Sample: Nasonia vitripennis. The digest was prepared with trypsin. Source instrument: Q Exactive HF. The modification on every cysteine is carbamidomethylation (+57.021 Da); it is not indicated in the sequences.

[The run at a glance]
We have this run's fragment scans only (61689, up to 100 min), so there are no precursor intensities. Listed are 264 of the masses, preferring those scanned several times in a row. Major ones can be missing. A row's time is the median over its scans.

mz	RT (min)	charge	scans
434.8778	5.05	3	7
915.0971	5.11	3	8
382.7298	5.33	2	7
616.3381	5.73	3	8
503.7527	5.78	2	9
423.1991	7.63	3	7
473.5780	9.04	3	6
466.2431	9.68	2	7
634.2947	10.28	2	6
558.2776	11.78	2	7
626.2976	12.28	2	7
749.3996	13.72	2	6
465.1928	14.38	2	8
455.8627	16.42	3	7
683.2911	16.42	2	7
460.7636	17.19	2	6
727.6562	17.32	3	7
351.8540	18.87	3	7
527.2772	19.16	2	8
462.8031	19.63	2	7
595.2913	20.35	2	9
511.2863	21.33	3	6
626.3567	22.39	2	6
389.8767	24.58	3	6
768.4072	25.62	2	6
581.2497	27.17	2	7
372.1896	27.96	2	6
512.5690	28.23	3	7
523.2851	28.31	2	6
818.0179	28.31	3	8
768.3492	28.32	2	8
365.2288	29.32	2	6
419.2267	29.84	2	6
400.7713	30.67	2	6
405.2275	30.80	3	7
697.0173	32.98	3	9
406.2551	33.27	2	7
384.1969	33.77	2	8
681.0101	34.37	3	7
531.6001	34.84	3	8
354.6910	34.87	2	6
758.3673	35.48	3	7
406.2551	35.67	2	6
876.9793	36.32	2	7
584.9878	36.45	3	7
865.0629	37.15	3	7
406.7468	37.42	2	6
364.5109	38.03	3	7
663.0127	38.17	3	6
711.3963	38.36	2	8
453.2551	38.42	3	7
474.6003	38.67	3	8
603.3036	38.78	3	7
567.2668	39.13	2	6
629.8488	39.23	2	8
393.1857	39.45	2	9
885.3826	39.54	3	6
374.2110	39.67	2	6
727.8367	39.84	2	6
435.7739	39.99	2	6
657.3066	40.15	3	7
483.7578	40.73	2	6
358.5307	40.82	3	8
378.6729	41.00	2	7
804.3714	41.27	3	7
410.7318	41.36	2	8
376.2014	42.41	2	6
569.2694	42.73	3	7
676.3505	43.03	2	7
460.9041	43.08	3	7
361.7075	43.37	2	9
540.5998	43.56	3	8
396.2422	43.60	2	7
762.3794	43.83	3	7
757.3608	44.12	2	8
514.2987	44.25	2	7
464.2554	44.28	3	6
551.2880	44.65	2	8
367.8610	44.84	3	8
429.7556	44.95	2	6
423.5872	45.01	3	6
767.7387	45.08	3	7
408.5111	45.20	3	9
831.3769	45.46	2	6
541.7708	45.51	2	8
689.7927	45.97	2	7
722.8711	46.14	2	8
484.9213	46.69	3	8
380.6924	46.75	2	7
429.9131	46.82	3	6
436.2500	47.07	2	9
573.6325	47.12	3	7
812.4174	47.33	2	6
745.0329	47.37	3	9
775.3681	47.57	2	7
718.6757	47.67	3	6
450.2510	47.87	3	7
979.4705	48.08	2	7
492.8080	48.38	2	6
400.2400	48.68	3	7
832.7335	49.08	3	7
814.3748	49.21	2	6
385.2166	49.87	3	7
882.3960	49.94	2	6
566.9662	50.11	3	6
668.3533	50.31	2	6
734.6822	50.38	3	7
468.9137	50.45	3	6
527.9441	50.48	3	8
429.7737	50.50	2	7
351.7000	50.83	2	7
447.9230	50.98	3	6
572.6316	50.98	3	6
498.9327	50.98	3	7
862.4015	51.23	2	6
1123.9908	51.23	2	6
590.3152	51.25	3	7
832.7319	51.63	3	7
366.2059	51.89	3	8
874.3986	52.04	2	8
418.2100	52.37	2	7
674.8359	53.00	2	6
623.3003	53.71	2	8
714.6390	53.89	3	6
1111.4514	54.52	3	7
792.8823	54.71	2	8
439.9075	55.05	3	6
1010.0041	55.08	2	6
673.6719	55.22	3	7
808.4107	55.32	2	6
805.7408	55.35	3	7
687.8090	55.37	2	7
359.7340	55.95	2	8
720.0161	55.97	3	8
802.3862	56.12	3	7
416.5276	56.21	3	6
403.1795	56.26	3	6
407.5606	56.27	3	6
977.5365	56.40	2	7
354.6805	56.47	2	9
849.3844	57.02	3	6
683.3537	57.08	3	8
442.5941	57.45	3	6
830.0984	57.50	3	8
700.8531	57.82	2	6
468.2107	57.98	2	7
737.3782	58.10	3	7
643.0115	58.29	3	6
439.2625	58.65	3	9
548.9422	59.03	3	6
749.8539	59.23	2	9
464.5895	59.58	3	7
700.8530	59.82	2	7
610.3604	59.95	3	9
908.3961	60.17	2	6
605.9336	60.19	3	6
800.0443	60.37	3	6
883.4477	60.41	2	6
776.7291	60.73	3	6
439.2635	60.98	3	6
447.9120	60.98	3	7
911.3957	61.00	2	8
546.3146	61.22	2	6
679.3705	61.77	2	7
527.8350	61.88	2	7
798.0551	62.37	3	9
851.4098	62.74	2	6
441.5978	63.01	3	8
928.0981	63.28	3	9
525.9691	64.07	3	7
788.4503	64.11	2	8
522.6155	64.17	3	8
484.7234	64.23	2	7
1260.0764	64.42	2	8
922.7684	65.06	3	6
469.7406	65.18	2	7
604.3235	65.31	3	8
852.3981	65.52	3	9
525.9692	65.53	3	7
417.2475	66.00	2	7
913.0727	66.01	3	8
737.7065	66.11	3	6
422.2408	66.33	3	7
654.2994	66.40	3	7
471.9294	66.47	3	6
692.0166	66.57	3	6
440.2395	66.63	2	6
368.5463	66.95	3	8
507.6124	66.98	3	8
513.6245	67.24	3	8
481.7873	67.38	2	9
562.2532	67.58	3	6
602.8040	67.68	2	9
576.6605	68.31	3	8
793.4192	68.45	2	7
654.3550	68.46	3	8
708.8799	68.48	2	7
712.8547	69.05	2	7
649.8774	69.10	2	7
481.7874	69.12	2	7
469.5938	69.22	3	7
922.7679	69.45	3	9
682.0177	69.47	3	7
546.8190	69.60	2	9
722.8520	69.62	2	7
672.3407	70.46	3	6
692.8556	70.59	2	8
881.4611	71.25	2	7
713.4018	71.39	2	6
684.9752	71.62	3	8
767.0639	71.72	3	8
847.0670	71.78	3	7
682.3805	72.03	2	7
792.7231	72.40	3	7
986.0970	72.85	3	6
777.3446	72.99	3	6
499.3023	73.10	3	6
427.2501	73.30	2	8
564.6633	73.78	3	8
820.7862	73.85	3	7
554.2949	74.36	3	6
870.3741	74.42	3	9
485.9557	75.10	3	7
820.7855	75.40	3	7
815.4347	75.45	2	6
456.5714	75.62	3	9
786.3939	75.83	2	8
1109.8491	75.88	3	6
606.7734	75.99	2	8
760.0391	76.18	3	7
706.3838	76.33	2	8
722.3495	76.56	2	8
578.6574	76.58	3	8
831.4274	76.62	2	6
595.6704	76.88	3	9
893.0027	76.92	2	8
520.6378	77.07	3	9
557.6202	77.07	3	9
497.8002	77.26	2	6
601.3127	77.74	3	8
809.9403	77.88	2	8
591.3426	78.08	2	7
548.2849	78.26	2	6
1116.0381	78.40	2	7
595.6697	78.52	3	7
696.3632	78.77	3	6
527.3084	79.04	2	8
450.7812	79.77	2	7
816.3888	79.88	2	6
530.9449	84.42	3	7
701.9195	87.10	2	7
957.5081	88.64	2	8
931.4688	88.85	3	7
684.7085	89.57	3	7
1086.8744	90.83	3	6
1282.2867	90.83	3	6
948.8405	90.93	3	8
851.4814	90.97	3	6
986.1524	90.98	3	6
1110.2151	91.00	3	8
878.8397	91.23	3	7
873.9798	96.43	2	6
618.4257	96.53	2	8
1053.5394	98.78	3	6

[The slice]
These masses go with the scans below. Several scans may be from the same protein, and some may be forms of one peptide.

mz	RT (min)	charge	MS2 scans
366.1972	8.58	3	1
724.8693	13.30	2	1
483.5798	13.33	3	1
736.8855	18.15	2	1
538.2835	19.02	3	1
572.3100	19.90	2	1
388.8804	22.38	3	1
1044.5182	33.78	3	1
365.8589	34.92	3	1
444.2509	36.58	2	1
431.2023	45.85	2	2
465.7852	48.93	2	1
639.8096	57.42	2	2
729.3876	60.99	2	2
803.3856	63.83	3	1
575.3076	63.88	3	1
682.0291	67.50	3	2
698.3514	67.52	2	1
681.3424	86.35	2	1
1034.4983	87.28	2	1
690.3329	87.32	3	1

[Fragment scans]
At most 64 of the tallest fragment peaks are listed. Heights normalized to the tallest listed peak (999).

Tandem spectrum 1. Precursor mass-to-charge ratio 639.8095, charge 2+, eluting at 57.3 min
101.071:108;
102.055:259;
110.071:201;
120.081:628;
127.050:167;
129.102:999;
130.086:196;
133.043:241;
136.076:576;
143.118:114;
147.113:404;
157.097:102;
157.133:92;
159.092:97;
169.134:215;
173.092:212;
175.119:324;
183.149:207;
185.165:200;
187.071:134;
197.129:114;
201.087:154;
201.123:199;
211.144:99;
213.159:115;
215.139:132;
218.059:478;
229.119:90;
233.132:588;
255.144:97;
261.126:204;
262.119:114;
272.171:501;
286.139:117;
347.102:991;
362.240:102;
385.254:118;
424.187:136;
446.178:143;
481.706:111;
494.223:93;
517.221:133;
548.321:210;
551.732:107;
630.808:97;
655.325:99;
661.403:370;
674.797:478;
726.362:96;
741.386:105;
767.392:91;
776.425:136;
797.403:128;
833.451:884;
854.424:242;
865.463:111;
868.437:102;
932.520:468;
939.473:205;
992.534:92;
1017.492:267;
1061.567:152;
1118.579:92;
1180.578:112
Candidates:
  CGEVGDIYIPR, 0.99
Fragment ions: b3 347.10, y7 833.45, immonium Y 136.08, y2 272.17, b2 218.06, y8 932.52, y5 661.40, y1 175.12, immonium E 102.06, a1 133.04, y4 548.32, y9 1061.57, y6 776.43, y3 385.25, int GEV 286.14, y2-NH3 255.14, precursor-H2O²⁺ 630.81, y10 1118.58

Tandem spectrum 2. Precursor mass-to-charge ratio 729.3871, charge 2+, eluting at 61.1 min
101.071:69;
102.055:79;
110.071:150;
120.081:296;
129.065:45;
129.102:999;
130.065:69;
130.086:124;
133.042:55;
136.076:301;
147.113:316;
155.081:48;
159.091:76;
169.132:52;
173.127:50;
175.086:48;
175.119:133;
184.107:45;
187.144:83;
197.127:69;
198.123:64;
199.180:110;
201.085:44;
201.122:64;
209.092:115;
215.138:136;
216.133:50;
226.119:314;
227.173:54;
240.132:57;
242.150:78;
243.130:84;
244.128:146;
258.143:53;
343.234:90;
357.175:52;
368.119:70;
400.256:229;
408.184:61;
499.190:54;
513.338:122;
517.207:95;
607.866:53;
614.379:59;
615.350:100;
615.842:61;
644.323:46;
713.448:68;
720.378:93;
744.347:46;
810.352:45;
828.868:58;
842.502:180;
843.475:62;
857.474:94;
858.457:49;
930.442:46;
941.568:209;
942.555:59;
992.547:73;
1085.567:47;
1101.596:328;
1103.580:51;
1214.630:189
Candidates:
  (ac)-ADKCVETVLGPVK, 0.99
Fragment ions: y1-H2O 129.10, y10 1101.60, y1 147.11, y4 400.26, y9 941.57, y8 842.50, y1-NH3 130.09, y5 513.34, y11²⁺ 615.35, b4 517.21, precursor-H2O²⁺ 720.38, y3 343.23, immonium E 102.06, y7 713.45, immonium C(cam) 133.04, b3 357.18, a2 201.09

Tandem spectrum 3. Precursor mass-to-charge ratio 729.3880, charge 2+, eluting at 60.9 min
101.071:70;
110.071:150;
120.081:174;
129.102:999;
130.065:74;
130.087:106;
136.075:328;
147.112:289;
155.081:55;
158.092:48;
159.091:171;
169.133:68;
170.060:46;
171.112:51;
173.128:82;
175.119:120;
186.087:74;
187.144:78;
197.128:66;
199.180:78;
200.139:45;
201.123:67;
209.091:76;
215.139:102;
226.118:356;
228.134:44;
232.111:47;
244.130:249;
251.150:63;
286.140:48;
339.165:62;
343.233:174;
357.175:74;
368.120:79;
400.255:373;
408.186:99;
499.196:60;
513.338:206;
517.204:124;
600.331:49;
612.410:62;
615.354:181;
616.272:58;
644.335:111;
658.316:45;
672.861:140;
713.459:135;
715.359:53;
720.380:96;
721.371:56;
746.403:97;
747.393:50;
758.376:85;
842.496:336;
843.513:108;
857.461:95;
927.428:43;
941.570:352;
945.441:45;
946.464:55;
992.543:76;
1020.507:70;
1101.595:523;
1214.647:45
The same precursor as scan 2 and at about the same time. Recurring here: that scan's y3, y4, y5, y7, y8, y9, y10 and y11²⁺.
Candidates:
  (ac)-ADKCVETVLGPVK, 0.99
Fragment ions: y1-H2O 129.10, y10 1101.60, y4 400.26, y9 941.57, y8 842.50, y1 147.11, int DK 244.13, y5 513.34, y11²⁺ 615.35, y3 343.23, y12²⁺ 672.86, y7 713.46, b4 517.20, y1-NH3 130.09, precursor-H2O²⁺ 720.38, int TV-CO 173.13, b3 357.18, int PV-CO 169.13, int TV 201.12, int PV 197.13, b3-H2O 339.17, y6 612.41, b4-H2O 499.20, b5 616.27, int GP 155.08, int LG 171.11, b8 945.44, b8-H2O 927.43

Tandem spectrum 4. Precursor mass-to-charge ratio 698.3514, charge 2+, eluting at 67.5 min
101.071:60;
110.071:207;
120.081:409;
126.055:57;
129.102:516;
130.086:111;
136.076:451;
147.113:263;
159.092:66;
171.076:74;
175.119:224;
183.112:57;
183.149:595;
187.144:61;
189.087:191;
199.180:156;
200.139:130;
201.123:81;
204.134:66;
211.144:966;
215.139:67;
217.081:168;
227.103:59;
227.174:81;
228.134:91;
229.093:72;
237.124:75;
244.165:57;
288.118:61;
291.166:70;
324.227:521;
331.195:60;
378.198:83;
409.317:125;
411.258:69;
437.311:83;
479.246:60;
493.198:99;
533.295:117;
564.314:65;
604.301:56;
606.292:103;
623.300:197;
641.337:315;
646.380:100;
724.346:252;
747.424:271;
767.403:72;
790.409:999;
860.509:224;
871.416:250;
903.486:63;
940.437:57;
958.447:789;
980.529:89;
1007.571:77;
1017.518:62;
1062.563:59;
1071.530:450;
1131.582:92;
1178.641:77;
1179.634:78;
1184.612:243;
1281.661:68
Candidates:
  YTNNIPEIFER, 0.99
Fragment ions: y6 790.41, immonium Y 136.08, immonium F 120.08, y1 175.12, b5 606.29, b4 493.20, y9 1131.58, a2 237.12, y4 564.31, y7 903.49, y8 1017.52
Apparently also in the isolation window: IPLISFTGSTSSGK (2+, m/z 697.88): y1 147.11, y2 204.13, b2 211.14, y3 291.17, b3 324.23, y4 378.20, b4 437.31, y5 479.25, y7 623.30, y8 724.35, y9 871.42, y10 958.45, y11 1071.53, y12 1184.61, y13 1281.66

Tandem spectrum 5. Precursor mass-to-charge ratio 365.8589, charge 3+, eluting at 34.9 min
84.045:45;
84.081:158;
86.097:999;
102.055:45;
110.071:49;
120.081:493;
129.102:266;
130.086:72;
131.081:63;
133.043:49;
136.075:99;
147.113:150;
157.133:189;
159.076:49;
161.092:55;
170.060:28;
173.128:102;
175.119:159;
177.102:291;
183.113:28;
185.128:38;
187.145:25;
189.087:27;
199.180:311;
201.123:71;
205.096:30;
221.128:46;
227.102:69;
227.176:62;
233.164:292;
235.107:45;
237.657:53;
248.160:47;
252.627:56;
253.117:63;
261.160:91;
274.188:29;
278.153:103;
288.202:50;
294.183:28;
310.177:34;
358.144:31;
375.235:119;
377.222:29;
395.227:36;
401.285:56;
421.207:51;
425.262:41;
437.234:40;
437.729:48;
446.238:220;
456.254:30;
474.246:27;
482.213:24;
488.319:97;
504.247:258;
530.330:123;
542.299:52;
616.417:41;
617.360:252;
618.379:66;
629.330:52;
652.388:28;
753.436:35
Candidates:
  GFCDKLTVR, 0.99
Fragment ions: immonium L/I 86.10, immonium F 120.08, a2 177.10, y7²⁺ 446.24, y1 175.12, immonium K-NH3 84.08, y3 375.24, y4 488.32, immonium C(cam) 133.04, y7-NH3²⁺ 437.73, y5 616.42, y7-H2O²⁺ 437.23, b2 205.10, y2 274.19

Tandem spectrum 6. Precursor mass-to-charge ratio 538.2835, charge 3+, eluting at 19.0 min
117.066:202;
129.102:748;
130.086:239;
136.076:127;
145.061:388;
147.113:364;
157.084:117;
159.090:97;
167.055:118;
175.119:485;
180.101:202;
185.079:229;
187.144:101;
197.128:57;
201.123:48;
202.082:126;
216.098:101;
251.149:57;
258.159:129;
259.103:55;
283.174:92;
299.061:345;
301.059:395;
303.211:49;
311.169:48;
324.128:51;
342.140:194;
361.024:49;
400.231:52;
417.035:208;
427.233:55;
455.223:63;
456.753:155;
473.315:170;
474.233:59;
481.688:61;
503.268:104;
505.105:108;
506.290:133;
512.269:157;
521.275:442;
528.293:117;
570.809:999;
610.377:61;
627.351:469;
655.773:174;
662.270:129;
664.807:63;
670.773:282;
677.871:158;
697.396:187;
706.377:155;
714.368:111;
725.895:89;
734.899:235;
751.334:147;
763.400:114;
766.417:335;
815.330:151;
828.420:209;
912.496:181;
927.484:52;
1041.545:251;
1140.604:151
Candidates:
  SGGGTIVENTSHGIKR, 0.99
Fragment ions: y10²⁺ 570.81, y1 175.12, y11²⁺ 627.35, y9²⁺ 521.28, b2 145.06, y9 1041.55, y14²⁺ 734.90, a2 117.07, b5-H2O 342.14, y8 912.50, y4 473.32, y12²⁺ 677.87, y9-H2O²⁺ 512.27, y13²⁺ 706.38, y8²⁺ 456.75, y10 1140.60, b3 202.08, y15²⁺ 763.40, int NT 216.10, y14-H2O²⁺ 725.90, b6-H2O 455.22, y5 610.38, b4 259.10, y2 303.21

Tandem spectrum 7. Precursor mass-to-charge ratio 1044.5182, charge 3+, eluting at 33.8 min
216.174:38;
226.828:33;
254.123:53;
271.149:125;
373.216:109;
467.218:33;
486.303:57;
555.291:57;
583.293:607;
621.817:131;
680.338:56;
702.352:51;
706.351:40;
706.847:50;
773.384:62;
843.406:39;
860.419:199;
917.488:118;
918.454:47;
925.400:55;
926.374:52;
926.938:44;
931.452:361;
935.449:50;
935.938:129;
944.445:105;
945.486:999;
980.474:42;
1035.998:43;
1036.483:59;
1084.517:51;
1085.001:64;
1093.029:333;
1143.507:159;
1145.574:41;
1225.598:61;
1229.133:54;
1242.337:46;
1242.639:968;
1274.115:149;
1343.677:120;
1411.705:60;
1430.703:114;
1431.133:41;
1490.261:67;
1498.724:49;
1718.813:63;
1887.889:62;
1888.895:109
Candidates:
  NRPSQPPPAPPSNASSNSTPTIASANNTPTR at M+2, 0.99
Fragment ions: b9 945.49, y12 1242.64, b5 583.29, y9 931.45, y22²⁺ 1093.03, y8 860.42, y26²⁺ 1274.12, y12²⁺ 621.82, b19-NH3²⁺ 935.94, b2 271.15, y13 1343.68, a9 917.49, y14 1430.70, b19 isotope 1888.90, y3 373.22, b19²⁺ 944.45, y17 1718.81, b19 1887.89, y7 773.38, y25²⁺ 1225.60, b14 1411.71, b6 680.34, b2-NH3 254.12, y6 702.35, y22-NH3²⁺ 1084.52, y14-H2O²⁺ 706.85, b19-H2O²⁺ 935.45, b15 1498.72, y21-NH3²⁺ 1036.00, y11 1145.57, b14²⁺ 706.35, y8-NH3 843.41, int PPSNA 467.22

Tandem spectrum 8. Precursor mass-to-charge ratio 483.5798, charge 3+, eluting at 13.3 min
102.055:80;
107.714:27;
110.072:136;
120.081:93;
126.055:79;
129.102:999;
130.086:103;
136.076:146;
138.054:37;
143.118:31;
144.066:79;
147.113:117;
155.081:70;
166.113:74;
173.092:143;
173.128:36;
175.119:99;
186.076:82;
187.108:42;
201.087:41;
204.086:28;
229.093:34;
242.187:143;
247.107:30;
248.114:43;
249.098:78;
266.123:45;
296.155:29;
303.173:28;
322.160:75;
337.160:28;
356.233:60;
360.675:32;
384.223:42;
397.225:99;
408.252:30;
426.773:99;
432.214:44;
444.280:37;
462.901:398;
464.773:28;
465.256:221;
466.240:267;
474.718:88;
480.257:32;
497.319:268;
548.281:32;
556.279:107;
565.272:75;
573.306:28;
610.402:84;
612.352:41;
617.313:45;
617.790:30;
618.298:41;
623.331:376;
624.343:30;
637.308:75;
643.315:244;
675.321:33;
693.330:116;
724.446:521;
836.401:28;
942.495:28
Candidates:
  EHAINAGISGGHSAK, 0.90
Fragment ions: y1-H2O 129.10, y7 643.32, immonium H 110.07, y1 147.11, b7 693.33, y6 556.28, y1-NH3 130.09, a1 102.06, b2-H2O 249.10, y7²⁺ 322.16, b5 565.27, b6-H2O 618.30, b7-H2O 675.32

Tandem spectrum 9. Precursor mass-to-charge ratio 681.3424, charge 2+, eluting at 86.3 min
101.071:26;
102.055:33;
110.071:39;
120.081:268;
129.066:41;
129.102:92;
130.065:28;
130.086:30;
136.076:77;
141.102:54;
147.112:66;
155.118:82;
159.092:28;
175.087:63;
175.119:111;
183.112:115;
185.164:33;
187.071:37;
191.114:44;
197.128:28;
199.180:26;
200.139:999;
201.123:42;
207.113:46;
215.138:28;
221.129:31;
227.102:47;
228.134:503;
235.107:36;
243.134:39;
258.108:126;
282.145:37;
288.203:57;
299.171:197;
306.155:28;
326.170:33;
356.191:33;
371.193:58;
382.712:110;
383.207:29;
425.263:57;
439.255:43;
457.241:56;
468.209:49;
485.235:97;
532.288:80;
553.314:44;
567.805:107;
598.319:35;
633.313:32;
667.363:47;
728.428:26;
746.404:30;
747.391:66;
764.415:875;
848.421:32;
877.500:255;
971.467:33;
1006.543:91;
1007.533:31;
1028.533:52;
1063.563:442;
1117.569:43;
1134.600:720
Candidates:
  FWTVLEEYFK, 0.90
Fragment ions: immonium F 120.08, y1-H2O 129.10, immonium Y 136.08, y1 147.11, y3 457.24, y8 1028.53, immonium E 102.06, y1-NH3 130.09, a2 306.16, immonium W 159.09

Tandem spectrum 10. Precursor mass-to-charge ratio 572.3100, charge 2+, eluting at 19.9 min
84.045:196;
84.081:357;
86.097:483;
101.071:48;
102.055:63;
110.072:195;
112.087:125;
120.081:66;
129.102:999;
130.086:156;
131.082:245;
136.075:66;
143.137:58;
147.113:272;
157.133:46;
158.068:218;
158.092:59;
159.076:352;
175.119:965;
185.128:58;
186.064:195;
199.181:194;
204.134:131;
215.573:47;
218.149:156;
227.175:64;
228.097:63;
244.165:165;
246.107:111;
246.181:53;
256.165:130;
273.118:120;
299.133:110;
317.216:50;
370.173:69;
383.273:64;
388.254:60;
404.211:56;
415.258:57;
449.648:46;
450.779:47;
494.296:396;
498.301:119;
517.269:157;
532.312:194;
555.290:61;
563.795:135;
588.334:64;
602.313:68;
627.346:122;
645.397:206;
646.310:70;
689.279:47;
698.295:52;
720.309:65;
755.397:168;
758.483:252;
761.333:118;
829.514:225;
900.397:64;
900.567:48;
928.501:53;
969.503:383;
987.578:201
Candidates:
  LLRDEGAVDR, 0.99
Fragment ions: y1 175.12, immonium L/I 86.10, b9 969.50, immonium E-H2O 84.05, a2 199.18, b7 755.40, y5 517.27, precursor-NH3²⁺ 563.80, immonium R-NH3 112.09, b5 627.35, y2-NH3 273.12, b4 498.30, y7 761.33, y6 646.31, b3 383.27, y8-NH3 900.40, b2 227.18, immonium E 102.06, y1-NH3 158.09

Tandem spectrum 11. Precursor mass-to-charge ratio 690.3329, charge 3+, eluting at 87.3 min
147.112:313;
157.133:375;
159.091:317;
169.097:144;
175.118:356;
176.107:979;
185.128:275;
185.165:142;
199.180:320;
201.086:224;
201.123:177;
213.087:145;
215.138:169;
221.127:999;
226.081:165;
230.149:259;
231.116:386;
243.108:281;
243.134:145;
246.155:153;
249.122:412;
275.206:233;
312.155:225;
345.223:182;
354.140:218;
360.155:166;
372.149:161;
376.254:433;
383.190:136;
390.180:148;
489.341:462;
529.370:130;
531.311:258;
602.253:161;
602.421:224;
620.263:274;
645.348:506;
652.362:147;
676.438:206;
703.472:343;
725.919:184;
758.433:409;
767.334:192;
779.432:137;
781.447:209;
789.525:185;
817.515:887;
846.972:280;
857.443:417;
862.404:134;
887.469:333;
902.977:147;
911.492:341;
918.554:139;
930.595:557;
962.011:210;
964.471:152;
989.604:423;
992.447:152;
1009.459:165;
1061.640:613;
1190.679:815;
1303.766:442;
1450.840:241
Candidates:
  ESLAEFFGDNAELNWVAR at M+1, 0.90
Fragment ions: y5 645.35, y6 758.43, y1 175.12, y7 887.47, immonium W 159.09, b3-H2O 312.16, y3 345.22, y2 246.16, b4-H2O 383.19

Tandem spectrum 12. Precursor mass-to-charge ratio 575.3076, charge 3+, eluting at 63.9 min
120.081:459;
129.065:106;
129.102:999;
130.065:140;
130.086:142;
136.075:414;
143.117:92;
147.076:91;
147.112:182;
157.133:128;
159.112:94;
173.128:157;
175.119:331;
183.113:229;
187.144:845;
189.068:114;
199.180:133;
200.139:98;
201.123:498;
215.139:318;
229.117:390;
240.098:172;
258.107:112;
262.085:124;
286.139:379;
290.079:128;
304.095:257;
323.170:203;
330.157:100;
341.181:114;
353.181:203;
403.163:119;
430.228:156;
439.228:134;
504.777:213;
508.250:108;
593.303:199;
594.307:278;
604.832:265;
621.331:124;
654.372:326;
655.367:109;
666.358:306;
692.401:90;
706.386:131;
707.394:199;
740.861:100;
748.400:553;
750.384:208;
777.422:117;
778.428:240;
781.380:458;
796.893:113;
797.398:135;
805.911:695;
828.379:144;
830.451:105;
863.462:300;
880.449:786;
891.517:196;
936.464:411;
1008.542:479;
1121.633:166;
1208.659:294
Candidates:
  IDGMVSLKVDNLTYR, 0.99
Fragment ions: int LT-CO 187.14, y7 880.45, y14²⁺ 805.91, y13²⁺ 748.40, a2 201.12, y8 1008.54, y6 781.38, immonium Y 136.08, b2 229.12, b3 286.14, y1 175.12, y11²⁺ 654.37, int LT 215.14, y5 666.36, y10 1208.66, y10²⁺ 604.83, int DGM 304.10, y8²⁺ 504.78, y9 1121.63, y14-NH3²⁺ 797.40, y3 439.23, int DGMV 403.16, int GM 189.07

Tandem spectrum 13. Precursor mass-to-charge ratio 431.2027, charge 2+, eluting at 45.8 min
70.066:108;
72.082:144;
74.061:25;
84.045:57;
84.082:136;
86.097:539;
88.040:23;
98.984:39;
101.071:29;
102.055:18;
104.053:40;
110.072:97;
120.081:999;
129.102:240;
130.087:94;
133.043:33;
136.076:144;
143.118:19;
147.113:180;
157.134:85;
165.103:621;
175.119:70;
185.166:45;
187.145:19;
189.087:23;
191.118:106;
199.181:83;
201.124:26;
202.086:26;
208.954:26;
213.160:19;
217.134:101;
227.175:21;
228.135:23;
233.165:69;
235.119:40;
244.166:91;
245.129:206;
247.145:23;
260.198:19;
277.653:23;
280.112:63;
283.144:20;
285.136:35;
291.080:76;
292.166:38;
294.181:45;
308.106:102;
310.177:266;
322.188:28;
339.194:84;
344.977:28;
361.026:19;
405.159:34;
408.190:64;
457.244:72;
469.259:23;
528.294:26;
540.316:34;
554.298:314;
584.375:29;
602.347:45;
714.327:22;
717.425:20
Candidates: unidentified

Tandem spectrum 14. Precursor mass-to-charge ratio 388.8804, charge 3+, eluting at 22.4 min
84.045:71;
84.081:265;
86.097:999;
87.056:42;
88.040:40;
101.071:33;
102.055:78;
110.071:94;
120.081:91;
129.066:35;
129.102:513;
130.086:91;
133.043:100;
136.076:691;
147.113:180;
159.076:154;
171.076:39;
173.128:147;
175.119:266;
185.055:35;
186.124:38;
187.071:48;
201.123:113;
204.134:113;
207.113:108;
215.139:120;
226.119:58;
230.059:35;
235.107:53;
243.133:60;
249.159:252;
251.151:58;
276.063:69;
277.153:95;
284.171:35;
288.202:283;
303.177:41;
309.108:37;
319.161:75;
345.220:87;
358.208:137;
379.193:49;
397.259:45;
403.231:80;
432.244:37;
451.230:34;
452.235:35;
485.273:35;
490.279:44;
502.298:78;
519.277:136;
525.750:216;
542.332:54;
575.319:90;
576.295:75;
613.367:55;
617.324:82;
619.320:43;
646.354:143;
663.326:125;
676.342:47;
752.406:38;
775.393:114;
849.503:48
Candidates:
  IYLEAGGDAKK, 0.99
Fragment ions: immonium L/I 86.10, immonium Y 136.08, y1-H2O 129.10, immonium K-NH3 84.08, a2 249.16, y1 147.11, y7 646.35, b4 519.28, y8 775.39, b2 277.15, y1-NH3 130.09, y6 575.32, immonium E 102.06, immonium E-H2O 84.05, y8-H2O²⁺ 379.19, immonium D 88.04

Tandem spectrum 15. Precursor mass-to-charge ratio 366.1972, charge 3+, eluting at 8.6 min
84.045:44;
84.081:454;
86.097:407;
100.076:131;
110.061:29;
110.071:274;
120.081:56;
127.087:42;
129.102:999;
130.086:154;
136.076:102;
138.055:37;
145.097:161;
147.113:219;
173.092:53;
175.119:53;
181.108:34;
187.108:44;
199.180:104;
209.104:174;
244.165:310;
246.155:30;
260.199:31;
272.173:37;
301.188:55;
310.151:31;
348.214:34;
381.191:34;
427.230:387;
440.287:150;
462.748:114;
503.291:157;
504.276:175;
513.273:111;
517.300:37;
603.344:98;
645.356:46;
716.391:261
Candidates:
  ATAHAQEQLK, 0.99
Fragment ions: y1-H2O 129.10, immonium K-NH3 84.08, immonium L/I 86.10, y7²⁺ 427.23, immonium H 110.07, y6 716.39, y1 147.11, int AH 209.10, a2 145.10, y1-NH3 130.09, y8²⁺ 462.75, y9²⁺ 513.27, b2 173.09, y5 645.36, immonium E-H2O 84.05, y4 517.30, int AH-CO 181.11, b4 381.19, int TAH 310.15, y2 260.20

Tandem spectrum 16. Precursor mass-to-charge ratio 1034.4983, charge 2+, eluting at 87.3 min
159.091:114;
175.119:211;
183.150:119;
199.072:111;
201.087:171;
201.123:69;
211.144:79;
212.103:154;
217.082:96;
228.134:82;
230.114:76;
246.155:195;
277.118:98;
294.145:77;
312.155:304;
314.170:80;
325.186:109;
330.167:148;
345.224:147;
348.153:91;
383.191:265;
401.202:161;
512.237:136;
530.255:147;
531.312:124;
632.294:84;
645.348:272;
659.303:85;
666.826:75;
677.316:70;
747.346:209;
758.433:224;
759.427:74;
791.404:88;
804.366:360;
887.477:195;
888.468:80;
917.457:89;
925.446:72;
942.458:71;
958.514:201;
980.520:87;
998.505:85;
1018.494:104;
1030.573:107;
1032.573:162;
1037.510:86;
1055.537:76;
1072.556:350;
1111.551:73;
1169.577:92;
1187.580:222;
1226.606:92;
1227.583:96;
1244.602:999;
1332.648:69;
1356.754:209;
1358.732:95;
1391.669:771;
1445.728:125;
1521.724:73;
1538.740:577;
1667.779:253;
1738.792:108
Candidates:
  ESLAEFFGDNAELNWVAR, 0.90
Fragment ions: y11 1244.60, y12 1391.67, y13 1538.74, y9 1072.56, b3-H2O 312.16, y5 645.35, b4-H2O 383.19, y14 1667.78, y6 758.43, y10 1187.58, y1 175.12, y8 958.51, y2 246.16, y7 887.48, int AE 201.09, b4 401.20, b3 330.17, y3 345.22, b5-H2O 512.24, immonium W 159.09, b2-H2O 199.07, int EF 277.12, y11-NH3 1227.58, b2 217.08, y10-H2O 1169.58, y11-H2O 1226.61, int AEF 348.15, y16-H2O²⁺ 917.46, b6-H2O 659.30, int LN 228.13, int LAE 314.17, y9-NH3 1055.54, y13-NH3 1521.72, b6 677.32, int SL 201.12

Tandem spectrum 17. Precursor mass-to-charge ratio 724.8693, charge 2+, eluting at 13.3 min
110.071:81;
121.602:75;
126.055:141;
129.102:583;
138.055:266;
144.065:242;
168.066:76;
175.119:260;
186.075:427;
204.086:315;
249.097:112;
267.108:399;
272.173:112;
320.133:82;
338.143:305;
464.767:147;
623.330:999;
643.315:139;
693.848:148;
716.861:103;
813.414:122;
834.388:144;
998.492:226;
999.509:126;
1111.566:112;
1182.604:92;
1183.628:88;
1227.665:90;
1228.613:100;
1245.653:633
Candidates:
  EHAINAGISGGHSAK, 0.90
Fragment ions: y1-H2O 129.10, b2 267.11, b3 338.14, y11 998.49, y7 643.32, y9 813.41, b2-H2O 249.10, y12 1111.57, y13 1182.60, b3-H2O 320.13, immonium H 110.07

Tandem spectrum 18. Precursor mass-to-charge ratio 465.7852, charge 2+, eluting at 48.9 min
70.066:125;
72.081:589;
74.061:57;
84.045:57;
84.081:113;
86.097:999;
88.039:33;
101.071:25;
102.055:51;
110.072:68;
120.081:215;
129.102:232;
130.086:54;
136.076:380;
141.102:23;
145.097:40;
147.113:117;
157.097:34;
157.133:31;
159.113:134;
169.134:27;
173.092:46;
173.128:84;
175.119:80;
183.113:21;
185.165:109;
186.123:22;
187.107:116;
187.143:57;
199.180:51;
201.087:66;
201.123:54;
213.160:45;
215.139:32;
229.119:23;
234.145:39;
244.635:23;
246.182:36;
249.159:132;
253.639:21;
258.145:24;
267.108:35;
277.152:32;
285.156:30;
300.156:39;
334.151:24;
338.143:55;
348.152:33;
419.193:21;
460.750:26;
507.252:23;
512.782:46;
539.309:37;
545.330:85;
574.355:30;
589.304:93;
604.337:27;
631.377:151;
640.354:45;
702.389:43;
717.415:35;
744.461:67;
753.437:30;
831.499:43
Candidates:
  VSLGGGLISK, 0.99
Fragment ions: immonium L/I 86.10, immonium V 72.08, y1-H2O 129.10, y7 631.38, a2 159.11, y1 147.11, b2 187.11, immonium K-NH3 84.08, int SL-CO 173.13, y8 744.46, y1-NH3 130.09, int SL 201.12, y9 831.50, y2 234.15, int LGGG 285.16, y6 574.36, int SLG 258.15, int SL-H2O 183.11

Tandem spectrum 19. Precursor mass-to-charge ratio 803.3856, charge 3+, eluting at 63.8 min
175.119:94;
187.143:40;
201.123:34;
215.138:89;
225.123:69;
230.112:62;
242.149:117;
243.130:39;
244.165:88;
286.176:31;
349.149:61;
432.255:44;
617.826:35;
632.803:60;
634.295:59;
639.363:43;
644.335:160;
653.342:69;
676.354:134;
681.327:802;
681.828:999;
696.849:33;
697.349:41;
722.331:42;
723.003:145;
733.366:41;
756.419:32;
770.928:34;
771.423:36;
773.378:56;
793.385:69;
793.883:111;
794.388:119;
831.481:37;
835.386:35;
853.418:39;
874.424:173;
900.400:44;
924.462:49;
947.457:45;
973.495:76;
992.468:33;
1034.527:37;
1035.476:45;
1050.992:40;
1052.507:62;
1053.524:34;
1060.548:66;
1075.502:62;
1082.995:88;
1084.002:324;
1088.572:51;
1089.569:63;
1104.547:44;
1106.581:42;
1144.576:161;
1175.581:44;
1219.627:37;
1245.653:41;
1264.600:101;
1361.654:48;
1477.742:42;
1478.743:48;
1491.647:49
Candidates: no peptide assigned

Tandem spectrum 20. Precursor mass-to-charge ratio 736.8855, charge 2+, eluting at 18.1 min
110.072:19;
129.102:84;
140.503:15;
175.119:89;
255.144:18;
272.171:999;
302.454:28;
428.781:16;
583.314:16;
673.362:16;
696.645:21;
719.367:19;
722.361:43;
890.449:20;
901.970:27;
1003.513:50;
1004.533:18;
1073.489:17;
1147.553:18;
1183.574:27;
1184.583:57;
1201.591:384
Candidates:
  KPGNPNNPAPVDPR, 0.90
Fragment ions: y2 272.17, b12 1201.59, y1 175.12, b12-NH3 1184.58, b7 722.36, b12-H2O 1183.57, b9 890.45, y2-NH3 255.14, y5 583.31

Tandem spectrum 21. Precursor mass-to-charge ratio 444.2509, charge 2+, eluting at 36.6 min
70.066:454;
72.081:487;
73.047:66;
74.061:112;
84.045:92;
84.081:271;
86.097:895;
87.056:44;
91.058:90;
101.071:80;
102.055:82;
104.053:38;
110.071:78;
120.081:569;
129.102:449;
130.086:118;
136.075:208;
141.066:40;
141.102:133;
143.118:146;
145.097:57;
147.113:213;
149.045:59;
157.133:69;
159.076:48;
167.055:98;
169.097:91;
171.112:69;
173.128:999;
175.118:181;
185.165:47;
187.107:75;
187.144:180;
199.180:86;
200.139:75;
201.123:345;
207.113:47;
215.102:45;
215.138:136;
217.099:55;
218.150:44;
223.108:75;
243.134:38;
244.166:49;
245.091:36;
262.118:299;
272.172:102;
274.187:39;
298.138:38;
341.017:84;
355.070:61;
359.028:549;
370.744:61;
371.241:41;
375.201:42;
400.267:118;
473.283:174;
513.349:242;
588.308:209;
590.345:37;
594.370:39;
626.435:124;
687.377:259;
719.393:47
Candidates:
  SIVDGQLR, 0.99
Fragment ions: a2 173.13, immonium L/I 86.10, immonium V 72.08, b2 201.12, y6 687.38, y5 588.31, y1 175.12, y4 473.28, immonium Q-NH3 84.05, immonium Q 101.07
Apparently also in the isolation window: FNILKPR (2+, m/z 444.28): b2 262.12, y2 272.17, b3 375.20, y3 400.27, y4 513.35, y5 626.44

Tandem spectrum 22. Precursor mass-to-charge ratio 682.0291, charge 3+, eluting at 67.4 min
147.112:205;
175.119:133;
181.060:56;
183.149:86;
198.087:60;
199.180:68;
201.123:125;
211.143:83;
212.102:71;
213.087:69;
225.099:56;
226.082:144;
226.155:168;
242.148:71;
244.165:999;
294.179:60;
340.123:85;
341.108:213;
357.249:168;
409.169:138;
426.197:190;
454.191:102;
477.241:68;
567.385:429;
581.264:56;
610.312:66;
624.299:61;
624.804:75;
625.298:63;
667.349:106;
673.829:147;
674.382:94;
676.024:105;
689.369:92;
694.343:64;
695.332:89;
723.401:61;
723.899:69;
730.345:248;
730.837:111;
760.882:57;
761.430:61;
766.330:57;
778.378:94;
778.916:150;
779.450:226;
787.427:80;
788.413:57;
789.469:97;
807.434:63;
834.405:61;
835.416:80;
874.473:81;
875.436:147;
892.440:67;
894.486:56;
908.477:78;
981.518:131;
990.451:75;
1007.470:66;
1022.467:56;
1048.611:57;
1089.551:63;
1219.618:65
Candidates:
  QNDIQLLTHSDPDPILPK, 0.99
Fragment ions: y2 244.17, y5 567.39, b13-H2O²⁺ 730.35, y7 779.45, b3-NH3 341.11, y1 147.11, y2-H2O 226.16, y3 357.25, y14-NH3²⁺ 778.92, b2-NH3 226.08, y9 981.52, b13-NH3²⁺ 730.84, precursor-H2O³⁺ 676.02, b4-NH3 454.19, b6-NH3 695.33, int PI-CO 183.15, b3-H2O 340.12, int PI 211.14, b15-H2O²⁺ 835.42, y14²⁺ 787.43, b8-H2O 908.48, b11-NH3²⁺ 624.80, int IQ 242.15, int DP 213.09, y13²⁺ isotope 723.90, b16-NH3²⁺ 892.44, y11²⁺ 610.31, y11 1219.62, b6-H2O 694.34, b7-H2O 807.43, b11-H2O²⁺ 624.30, y13²⁺ 723.40, y8 894.49, b5-H2O 581.26, b2-H2O 225.10

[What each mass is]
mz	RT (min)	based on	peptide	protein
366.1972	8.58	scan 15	ATAHAQEQLK	Parathion hydrolase-related protein (A0A7M7HHF5)
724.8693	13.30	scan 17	EHAINAGISGGHSAK	Uncharacterized protein (A0A7M7QXU7)
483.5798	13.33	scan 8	EHAINAGISGGHSAK	Uncharacterized protein (A0A7M7QXU7)
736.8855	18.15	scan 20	KPGNPNNPAPVDPR	Wiskott-Aldrich syndrome protein family member (A0A7M7H7X2)
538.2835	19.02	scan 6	SGGGTIVENTSHGIKR	Parathion hydrolase-related protein (A0A7M7HHF5)
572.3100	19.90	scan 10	LLRDEGAVDR	Parathion hydrolase-related protein (A0A7M7HHF5)
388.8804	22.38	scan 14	IYLEAGGDAKK	Parathion hydrolase-related protein (A0A7M7HHF5)
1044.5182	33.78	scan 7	NRPSQPPPAPPSNASSNSTPTIASANNTPTR at M+2	Wiskott-Aldrich syndrome protein family member (A0A7M7H7X2)
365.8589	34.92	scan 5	GFCDKLTVR	NAD(+) kinase (A0A7M7LUD0)
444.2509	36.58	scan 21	SIVDGQLR	Wiskott-Aldrich syndrome protein family member (A0A7M7H7X2)
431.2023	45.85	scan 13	unknown	-
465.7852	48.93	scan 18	VSLGGGLISK	Uncharacterized protein (A0A7M7QXU7)
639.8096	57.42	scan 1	CGEVGDIYIPR	Serine/arginine-rich splicing factor 2 (A0A7M7PZR9)
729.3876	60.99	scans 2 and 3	(ac)-ADKCVETVLGPVK	Parathion hydrolase-related protein (A0A7M7HHF5)
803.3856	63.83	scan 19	unknown	-
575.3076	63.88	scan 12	IDGMVSLKVDNLTYR	Serine/arginine-rich splicing factor 2 (A0A7M7PZR9)
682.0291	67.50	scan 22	QNDIQLLTHSDPDPILPK	GCS light chain (A0A7M7G4I6)
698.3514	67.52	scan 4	YTNNIPEIFER	NAD(+) kinase (A0A7M7LUD0)
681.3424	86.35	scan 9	FWTVLEEYFK	GCS light chain (A0A7M7G4I6)
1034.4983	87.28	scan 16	ESLAEFFGDNAELNWVAR	GCS light chain (A0A7M7G4I6)
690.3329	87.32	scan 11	ESLAEFFGDNAELNWVAR at M+1	GCS light chain (A0A7M7G4I6)

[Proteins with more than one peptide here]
- Scans 1 and 12: 2 peptides of Serine/arginine-rich splicing factor 2 (A0A7M7PZR9). These scans cover residues 10-24 and 37-47 of its 175 residues.
- Scans 2, 3, 6, 10, 14 and 15: 5 peptides of Parathion hydrolase-related protein (A0A7M7HHF5). These scans cover residues 2-14, 90-105, 187-196, 216-226 and 284-293 of its 349 residues.
- Scans 4 and 5: 2 peptides of NAD(+) kinase (100119584, A0A7M7LUD0). These scans cover residues 168-178 and 362-370 of its 411 residues.
- Scans 7, 20 and 21: 3 peptides of Wiskott-Aldrich syndrome protein family member (100123693, A0A7M7H7X2). These scans cover residues 337-367 and 516-537 of its 610 residues.
- Scans 8, 17 and 18: 2 peptides of Uncharacterized protein (A0A7M7QXU7). These scans cover residues 34-48 and 1397-1406 of its 1422 residues.
- Scans 9, 11, 16 and 22: 3 peptides of GCS light chain (100120263, A0A7M7G4I6). These scans cover residues 121-130 and 181-216 of its 240 residues.